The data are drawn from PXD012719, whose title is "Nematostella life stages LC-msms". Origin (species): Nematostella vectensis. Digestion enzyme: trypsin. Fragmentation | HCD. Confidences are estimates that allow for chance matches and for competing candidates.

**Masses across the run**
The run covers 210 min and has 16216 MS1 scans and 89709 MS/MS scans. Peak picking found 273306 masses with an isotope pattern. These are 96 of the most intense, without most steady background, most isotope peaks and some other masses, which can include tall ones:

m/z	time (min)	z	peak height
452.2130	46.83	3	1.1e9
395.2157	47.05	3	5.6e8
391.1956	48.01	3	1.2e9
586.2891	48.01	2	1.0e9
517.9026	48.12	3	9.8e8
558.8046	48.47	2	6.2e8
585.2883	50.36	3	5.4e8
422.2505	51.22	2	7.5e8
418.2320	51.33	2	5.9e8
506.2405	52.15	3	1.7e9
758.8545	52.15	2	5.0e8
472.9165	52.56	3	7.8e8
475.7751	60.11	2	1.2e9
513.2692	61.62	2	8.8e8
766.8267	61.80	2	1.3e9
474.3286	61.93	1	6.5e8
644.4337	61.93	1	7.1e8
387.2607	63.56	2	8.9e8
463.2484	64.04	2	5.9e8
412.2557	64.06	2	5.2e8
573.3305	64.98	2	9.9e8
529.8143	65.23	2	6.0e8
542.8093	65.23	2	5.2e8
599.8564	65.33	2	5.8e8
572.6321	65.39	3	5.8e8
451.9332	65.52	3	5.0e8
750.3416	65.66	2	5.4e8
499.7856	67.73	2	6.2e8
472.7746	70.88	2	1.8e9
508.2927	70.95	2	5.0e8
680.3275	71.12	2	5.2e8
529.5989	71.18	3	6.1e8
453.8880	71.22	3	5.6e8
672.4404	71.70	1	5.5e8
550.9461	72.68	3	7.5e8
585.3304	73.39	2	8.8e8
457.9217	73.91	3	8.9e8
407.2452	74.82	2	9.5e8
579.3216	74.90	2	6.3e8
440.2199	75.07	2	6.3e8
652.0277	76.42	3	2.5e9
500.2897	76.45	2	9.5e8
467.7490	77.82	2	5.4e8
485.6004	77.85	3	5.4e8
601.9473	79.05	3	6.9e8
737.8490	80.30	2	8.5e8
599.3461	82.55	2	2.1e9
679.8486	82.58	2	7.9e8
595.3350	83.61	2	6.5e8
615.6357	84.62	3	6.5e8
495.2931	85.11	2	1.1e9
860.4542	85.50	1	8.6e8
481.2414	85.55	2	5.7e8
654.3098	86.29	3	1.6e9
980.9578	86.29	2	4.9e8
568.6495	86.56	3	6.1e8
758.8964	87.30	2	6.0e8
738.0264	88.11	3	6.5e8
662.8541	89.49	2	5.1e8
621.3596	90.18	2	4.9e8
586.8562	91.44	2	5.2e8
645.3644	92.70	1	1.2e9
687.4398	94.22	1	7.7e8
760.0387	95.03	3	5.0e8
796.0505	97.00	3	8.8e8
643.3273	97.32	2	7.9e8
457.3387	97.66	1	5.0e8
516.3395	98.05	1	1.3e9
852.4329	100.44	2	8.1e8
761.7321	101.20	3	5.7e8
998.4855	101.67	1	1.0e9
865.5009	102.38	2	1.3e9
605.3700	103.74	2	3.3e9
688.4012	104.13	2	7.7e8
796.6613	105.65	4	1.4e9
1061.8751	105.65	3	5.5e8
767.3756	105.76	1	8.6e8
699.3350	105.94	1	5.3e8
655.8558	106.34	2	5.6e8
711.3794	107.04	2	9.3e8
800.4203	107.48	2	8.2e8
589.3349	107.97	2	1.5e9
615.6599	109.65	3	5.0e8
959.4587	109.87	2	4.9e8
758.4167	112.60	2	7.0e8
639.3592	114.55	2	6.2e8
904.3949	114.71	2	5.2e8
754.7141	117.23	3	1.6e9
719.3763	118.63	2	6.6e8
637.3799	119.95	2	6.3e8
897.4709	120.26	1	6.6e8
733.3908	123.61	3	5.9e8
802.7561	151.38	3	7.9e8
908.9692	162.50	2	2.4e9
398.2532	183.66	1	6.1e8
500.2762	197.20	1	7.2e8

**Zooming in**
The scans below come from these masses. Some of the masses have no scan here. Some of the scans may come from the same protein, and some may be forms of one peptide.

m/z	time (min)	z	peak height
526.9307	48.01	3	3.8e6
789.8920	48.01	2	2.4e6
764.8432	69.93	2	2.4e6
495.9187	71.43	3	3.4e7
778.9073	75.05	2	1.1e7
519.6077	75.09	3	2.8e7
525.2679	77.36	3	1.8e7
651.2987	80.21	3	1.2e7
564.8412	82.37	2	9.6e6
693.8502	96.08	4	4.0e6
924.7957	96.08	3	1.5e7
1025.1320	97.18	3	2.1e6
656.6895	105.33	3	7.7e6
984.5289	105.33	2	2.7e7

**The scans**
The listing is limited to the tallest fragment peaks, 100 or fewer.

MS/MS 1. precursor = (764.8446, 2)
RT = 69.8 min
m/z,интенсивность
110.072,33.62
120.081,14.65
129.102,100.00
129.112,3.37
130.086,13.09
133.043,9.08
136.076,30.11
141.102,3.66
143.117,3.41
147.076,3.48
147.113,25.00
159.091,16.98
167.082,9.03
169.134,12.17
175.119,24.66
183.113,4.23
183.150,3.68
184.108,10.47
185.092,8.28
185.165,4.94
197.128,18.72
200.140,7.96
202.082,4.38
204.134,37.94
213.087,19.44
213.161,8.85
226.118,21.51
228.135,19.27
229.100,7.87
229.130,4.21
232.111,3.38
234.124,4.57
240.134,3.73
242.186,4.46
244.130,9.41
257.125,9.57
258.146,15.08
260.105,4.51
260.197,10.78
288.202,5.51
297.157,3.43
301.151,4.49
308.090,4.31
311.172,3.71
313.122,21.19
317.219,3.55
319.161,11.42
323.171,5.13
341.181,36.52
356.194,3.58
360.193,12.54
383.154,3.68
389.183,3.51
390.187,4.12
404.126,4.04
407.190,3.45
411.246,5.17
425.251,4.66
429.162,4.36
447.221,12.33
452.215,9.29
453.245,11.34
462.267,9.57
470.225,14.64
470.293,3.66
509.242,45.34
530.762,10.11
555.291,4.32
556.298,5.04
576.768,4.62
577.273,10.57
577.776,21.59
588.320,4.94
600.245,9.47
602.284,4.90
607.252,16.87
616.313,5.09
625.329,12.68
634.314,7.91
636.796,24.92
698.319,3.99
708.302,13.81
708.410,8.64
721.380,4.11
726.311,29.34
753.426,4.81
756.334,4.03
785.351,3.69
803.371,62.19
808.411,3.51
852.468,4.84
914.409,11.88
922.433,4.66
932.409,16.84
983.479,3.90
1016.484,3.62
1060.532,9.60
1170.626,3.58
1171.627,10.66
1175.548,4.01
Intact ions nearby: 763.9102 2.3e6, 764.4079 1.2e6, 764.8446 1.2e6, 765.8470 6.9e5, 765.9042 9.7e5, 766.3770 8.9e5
Ion assignments: y1 (147.113), y2 (204.134), y3 (319.161), y5 (447.221), y6 (607.252), y8 (803.371), y9 (932.409), y10++ (530.762), y11 (1175.548), y12++ (636.796), b6 (726.311), b8 (922.433), y1-H2O (129.102), y1-NH3 (130.086), y3-H2O (301.151), y8-H2O (785.351), y9-H2O (914.409), b6-H2O (708.302), a2 (229.100), a6 (698.319), p-NH3++ (756.334), internal PDK (341.181), internal C(cam)GAD (404.126), internal PDKE (470.225), internal PVC(cam)GAD (600.245), Imm-C(cam) (133.043)
Proposed sequence: C(pyrocam)LPDKEPVC(cam)GADGK
Est. probability: 75%

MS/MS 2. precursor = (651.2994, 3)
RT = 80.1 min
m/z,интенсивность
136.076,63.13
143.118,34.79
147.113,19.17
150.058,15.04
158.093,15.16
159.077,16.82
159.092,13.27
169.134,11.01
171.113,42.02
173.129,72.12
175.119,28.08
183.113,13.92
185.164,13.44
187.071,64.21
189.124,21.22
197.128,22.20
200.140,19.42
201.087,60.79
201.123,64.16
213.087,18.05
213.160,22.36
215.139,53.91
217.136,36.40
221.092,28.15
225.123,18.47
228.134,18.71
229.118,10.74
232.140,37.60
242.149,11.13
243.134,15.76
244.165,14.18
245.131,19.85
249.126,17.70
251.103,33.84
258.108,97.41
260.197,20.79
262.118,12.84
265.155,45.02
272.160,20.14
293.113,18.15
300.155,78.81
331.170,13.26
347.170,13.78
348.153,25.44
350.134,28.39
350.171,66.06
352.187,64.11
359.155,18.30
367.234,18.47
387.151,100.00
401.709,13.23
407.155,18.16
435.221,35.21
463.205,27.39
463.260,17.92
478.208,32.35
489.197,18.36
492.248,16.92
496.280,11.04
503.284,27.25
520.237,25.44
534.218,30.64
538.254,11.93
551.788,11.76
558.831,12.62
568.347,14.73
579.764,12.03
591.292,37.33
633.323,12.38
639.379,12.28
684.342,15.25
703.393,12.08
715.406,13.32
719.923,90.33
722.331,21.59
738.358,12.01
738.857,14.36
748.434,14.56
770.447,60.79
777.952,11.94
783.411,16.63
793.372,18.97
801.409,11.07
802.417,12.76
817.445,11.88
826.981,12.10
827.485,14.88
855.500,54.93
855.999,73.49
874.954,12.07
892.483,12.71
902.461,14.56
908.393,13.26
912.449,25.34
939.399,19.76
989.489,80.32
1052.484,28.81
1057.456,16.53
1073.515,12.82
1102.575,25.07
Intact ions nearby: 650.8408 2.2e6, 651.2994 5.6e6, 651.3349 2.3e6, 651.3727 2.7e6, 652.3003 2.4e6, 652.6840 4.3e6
Ion assignments: y1 (175.119), y2 (232.140), y3 (347.170), y4 (478.208), y5 (591.292), y6 (722.331), y7 (793.372), y8 (908.393), b2 (228.134), b6 (684.342), b7 (783.411), b8 (912.449), b10++ (579.764), y1-NH3 (158.093), a2 (200.140)
Proposed sequence: LNNRGEVEMDAMIMDGR at M+1
Est. probability: 90%

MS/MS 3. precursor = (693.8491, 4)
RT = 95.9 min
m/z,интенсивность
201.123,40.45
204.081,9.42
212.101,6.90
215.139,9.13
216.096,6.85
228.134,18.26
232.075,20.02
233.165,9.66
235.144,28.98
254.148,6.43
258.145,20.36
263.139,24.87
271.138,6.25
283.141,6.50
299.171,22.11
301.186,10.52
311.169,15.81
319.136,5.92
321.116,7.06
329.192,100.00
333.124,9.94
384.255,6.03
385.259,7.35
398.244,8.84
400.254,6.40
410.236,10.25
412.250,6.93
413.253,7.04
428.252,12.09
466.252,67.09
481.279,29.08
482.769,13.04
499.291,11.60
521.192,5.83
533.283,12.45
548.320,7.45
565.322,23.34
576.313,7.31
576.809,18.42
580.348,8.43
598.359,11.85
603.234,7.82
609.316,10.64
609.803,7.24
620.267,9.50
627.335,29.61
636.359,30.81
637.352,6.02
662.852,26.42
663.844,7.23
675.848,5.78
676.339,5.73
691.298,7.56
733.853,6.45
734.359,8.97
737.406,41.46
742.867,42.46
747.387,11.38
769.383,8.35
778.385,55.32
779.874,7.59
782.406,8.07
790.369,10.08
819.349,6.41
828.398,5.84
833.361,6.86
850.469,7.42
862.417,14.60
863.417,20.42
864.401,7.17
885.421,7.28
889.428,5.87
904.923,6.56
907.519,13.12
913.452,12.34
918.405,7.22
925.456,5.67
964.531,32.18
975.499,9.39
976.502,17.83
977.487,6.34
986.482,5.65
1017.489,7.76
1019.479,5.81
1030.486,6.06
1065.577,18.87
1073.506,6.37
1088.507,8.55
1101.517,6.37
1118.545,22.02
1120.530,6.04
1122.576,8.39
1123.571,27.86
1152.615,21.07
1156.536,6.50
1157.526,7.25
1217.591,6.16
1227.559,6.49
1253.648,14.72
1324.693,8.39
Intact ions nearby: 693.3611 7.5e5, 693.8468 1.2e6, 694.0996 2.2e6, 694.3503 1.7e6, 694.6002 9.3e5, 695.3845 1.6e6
Ion assignments: y3 (329.192), y4 (466.252), y5 (565.322), y6 (636.359), y7 (737.406), y9 (907.519), y10 (964.531), y10++ (482.769), y11 (1065.577), y12 (1152.615), y12++ (576.809), y13 (1253.648), y13++ (627.335), y14 (1324.693), y14++ (662.852), y15++ (742.867), y16++ (778.385), y19++ (913.452), b2 (201.123), b3 (258.145), b5 (428.252), b6 (499.291), b7 (598.359), b12 (1118.545), y15-H2O++ (733.853), y15-NH3++ (734.359), y16-H2O++ (769.383), b4-H2O (311.169), b5-H2O (410.236), b6-H2O (481.279), b7-H2O (580.348), b9-H2O (782.406), b11-H2O (986.482), b12-NH3 (1101.517), a5 (400.254), internal AC(cam)-CO (204.081), internal LT (215.139), internal TGG (216.096), internal VGA (228.134), internal AC(cam) (232.075), internal GNV (271.138), internal GAVA (299.171), internal C(cam)AT (333.124)
Proposed sequence: TVGAVAVDSFGNVAC(cam)ATSTGGLTAVHPGR
Est. probability: 99%

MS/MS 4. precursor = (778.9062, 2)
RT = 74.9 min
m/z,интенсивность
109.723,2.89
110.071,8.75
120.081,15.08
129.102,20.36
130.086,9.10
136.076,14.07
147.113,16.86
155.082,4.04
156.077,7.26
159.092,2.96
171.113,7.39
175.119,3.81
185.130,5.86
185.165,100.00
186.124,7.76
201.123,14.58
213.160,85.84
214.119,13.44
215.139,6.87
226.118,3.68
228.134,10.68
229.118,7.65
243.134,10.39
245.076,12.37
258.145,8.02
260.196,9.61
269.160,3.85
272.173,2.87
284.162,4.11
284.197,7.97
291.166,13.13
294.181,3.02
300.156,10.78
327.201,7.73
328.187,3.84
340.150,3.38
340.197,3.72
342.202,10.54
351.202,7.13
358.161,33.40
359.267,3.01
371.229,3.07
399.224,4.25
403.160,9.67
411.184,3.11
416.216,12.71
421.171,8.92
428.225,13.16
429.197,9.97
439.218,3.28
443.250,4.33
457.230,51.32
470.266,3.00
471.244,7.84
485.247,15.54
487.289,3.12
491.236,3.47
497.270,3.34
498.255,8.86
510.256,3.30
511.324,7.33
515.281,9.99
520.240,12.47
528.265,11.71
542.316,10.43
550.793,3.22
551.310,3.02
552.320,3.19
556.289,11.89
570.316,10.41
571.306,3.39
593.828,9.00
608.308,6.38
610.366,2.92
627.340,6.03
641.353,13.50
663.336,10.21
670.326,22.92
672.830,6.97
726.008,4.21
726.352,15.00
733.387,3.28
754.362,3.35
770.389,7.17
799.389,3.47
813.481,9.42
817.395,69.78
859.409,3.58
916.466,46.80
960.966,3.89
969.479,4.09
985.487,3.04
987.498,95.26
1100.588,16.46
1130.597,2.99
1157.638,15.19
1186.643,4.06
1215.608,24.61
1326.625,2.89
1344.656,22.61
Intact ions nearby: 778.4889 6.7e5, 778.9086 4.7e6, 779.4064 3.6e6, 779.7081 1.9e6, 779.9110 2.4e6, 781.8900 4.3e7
Ion assignments: y1 (147.113), y3 (291.166), y4 (428.225), y5 (485.247), y6 (556.289), y7 (670.326), y8 (817.395), y9 (916.466), y10 (987.498), y11 (1100.588), y11++ (550.793), y12 (1215.608), y12++ (608.308), y13 (1344.656), y13++ (672.830), b2 (213.160), b3 (342.202), b4 (457.230), b5 (570.316), b6 (641.353), y1-H2O (129.102), y1-NH3 (130.086), y8-H2O (799.389), y10-H2O (969.479), b4-H2O (439.218), a2 (185.165), a5 (542.316), p-NH3++ (770.389), internal AV (171.113), internal IA (185.130), internal DI-CO (201.123), internal LE-CO (215.139), internal DI (229.118), internal LE (243.134), internal ED (245.076), internal IAV (284.197), internal DIA (300.156), internal LED-H2O (340.150), internal LED (358.161), internal DIAV (399.224), internal EDIA (429.197), internal LEDI (471.244), Imm-H (110.071), Imm-F (120.081)
Proposed sequence: VLEDIAVFNAGHGSK
Est. probability: 99%

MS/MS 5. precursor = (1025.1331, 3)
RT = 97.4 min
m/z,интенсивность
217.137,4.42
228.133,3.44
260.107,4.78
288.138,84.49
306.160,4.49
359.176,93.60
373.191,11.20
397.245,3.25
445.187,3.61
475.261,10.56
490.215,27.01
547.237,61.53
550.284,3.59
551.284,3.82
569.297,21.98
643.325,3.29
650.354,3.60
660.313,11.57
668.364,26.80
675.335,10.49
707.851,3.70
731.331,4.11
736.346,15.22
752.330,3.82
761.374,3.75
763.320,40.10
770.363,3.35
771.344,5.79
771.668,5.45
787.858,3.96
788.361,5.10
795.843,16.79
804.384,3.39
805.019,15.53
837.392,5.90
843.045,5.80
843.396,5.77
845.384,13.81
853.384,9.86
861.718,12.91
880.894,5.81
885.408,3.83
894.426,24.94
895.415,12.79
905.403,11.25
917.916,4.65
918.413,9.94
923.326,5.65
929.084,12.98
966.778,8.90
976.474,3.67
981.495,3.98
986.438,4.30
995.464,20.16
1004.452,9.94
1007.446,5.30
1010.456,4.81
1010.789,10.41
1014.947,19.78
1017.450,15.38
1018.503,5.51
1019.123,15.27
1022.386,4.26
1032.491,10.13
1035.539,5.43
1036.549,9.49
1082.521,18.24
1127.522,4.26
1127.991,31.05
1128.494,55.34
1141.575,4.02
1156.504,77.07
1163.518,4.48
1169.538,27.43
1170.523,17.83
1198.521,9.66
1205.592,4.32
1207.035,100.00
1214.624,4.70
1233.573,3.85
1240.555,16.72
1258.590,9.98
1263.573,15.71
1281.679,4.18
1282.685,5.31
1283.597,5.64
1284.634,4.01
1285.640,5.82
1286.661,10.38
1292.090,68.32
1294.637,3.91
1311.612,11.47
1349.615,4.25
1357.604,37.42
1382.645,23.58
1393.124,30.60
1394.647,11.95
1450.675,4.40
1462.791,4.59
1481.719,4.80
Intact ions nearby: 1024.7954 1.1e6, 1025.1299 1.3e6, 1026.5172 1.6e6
Ion assignments: y2 (306.160), y4 (550.284), y6 (736.346), y7 (837.392), y8 (894.426), y9 (995.464), y11 (1169.538), y12 (1240.555), y13 (1311.612), y14 (1382.645), y15 (1481.719), b6 (569.297), b7 (668.364), b9 (885.408), b13 (1233.573), b6-H2O (551.284), b7-H2O (650.354)
Proposed sequence: VGDSPIVGC(cam)GGYADNQVAAASSTGTGEMIMR at M+2
Est. probability: 98%

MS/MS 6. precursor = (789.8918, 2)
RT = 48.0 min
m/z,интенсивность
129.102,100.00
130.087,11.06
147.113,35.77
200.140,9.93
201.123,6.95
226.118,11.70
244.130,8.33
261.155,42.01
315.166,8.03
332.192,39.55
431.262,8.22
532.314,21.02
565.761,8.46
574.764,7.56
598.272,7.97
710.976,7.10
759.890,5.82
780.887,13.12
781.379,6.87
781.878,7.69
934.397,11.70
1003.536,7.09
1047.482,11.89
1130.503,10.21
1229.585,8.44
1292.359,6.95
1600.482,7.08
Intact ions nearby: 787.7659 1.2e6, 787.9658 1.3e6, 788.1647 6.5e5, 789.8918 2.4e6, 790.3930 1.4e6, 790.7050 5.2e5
Ion assignments: y1 (147.113), y2 (261.155), y3 (332.192), y4 (431.262), y5 (532.314), y10 (1003.536), b2 (200.140), b9 (934.397), b10 (1047.482), b11++ (574.764), y1-H2O (129.102), y1-NH3 (130.087), y2-NH3 (244.130), y3-NH3 (315.166), b11-H2O (1130.503), b11-H2O++ (565.761), b12-H2O (1229.585), p-H2O++ (780.887), p-NH3++ (781.379), internal TV (201.123), p-NH3++ iso1 (781.878)
Proposed sequence: KASC(cam)EAGTEITVANK
Est. probability: 99%

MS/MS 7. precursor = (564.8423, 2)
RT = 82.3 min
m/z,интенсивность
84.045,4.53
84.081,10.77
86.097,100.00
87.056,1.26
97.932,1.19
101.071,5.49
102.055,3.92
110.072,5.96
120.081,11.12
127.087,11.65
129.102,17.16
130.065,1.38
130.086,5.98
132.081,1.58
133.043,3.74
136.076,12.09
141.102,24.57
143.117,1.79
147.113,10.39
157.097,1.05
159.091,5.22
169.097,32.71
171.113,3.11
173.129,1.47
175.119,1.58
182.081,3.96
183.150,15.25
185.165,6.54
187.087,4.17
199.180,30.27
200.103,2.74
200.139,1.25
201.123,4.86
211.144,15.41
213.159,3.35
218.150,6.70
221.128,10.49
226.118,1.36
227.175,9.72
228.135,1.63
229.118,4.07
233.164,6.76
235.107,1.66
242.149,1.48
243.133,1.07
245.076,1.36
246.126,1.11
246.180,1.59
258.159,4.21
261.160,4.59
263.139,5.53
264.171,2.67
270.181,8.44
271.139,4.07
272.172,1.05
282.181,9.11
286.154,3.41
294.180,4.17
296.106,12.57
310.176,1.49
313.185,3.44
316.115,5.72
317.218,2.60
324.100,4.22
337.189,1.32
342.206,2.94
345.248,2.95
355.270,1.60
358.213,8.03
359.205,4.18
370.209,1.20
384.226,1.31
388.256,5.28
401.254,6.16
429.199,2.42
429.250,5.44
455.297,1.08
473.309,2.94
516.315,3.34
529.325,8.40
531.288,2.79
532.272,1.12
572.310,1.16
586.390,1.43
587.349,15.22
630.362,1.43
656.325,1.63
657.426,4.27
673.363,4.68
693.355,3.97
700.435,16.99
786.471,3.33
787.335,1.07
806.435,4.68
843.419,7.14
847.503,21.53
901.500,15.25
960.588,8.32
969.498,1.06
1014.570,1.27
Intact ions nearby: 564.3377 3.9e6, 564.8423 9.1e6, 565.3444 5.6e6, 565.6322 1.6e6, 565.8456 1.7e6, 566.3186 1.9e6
Ion assignments: y1 (147.113), y2 (218.150), y3 (317.218), y4 (388.256), y5 (516.315), y6 (587.349), y6++ (294.180), y7 (700.435), y8 (847.503), y9 (960.588), y10++ (529.325), b2 (169.097), b3 (282.181), b4 (429.250), y1-H2O (129.102), y1-NH3 (130.086), y2-H2O (200.139), y2-NH3 (201.123), y7-NH3++ (342.206), b3-H2O (264.171), a2 (141.102), a4 (401.254), internal AV-CO (143.117), internal AV (171.113), internal PL-CO (183.150), internal AQ (200.103), internal PL (211.144), internal LF-CO (233.164), internal AVA (242.149), internal LF (261.160), internal AQA (271.139), internal IAQ (313.185), internal PLF (358.213), internal AQAV (370.209), internal IAQA (384.226), Imm-Q-NH3 (84.045), Imm-K-NH3 (84.081), Imm-L/I (86.097), Imm-Q (101.071), Imm-F (120.081)
Proposed sequence: APLFIAQAVAK
Est. probability: 99%

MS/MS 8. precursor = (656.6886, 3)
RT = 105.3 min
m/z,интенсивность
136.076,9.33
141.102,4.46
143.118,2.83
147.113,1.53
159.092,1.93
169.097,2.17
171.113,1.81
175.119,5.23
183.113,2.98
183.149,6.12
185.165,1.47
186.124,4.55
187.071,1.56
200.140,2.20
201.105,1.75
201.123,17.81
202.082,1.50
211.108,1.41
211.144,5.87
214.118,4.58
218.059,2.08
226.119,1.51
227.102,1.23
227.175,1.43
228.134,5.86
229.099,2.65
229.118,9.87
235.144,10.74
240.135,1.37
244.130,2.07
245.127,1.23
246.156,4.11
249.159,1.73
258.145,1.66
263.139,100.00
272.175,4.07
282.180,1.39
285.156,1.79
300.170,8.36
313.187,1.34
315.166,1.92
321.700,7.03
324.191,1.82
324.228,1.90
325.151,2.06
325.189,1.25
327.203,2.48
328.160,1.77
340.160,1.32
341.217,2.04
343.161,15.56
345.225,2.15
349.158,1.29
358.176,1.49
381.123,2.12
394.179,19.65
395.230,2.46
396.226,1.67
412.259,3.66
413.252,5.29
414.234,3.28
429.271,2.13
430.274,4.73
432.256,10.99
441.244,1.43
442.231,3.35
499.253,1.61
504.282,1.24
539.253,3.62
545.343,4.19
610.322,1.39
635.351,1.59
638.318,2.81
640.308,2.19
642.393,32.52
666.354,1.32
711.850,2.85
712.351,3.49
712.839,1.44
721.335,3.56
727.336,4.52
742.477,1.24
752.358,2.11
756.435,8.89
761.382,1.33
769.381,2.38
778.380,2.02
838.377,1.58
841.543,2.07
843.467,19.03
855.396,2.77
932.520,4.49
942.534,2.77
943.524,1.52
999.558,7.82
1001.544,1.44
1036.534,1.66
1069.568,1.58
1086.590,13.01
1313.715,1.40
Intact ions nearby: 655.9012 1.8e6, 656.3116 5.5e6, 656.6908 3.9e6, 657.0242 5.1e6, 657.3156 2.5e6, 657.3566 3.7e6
Ion assignments: y1 (175.119), y2 (246.156), y3 (345.225), y4 (432.256), y5 (545.343), y6 (642.393), y6++ (321.700), y7 (756.435), y8 (843.467), y9 (942.534), y10 (999.558), y11 (1086.590), y14 (1313.715), b2 (229.118), b3 (343.161), b4 (442.231), b5 (499.253), b9 (769.381), y6-NH3++ (313.187), y11-NH3 (1069.568), b2-H2O (211.108), b3-H2O (325.151), b7-NH3 (638.318), b9-NH3 (752.358), a2 (201.123), a3 (315.166), a4 (414.234), internal VGG (214.118), internal SGV-H2O (226.119), internal GGI (228.134), internal GIS-H2O (240.135), internal SGV (244.130), internal GIS (258.145), internal NPI (325.189), internal LNV (327.203), internal NVGG (328.160)
Proposed sequence: DLNVGGVGGISGVSNPISVAR
Est. probability: 99%

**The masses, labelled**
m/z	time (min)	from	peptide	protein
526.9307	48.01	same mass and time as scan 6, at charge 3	KASC(cam)EAGTEITVANK	Kazal-like domain-containing protein (A7S7C8)
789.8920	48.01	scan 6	KASC(cam)EAGTEITVANK	Kazal-like domain-containing protein (A7S7C8)
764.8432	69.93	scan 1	C(pyrocam)LPDKEPVC(cam)GADGK (uncertain)	Kazal-like domain-containing protein (A7S7C8), if the peptide is right
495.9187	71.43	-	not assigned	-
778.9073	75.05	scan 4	VLEDIAVFNAGHGSK	Uncharacterized protein (A7RM62)
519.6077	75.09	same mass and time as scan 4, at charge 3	VLEDIAVFNAGHGSK	Uncharacterized protein (A7RM62)
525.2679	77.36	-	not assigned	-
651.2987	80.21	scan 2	LNNRGEVEMDAMIMDGR at M+1	Uncharacterized protein (A7RM62)
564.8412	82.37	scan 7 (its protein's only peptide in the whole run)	APLFIAQAVAK	L-xylulose reductase (A7S0F0) (rests on one peptide)
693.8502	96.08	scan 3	TVGAVAVDSFGNVAC(cam)ATSTGGLTAVHPGR	Uncharacterized protein (A7RM62)
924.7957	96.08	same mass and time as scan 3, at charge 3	TVGAVAVDSFGNVAC(cam)ATSTGGLTAVHPGR	Uncharacterized protein (A7RM62)
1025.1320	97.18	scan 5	VGDSPIVGC(cam)GGYADNQVAAASSTGTGEMIMR at M+2	Uncharacterized protein (A7RM62)
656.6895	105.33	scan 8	DLNVGGVGGISGVSNPISVAR	Uncharacterized protein (A7RM62)
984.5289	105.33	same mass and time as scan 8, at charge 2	DLNVGGVGGISGVSNPISVAR	Uncharacterized protein (A7RM62)

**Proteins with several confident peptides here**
- Scans 2, 3, 4, 5 and 8: 5 peptides of Uncharacterized protein (NEMVEDRAFT_v1g160405, A7RM62). These scans cover residues 65-117 and 183-242 of its 380 residues.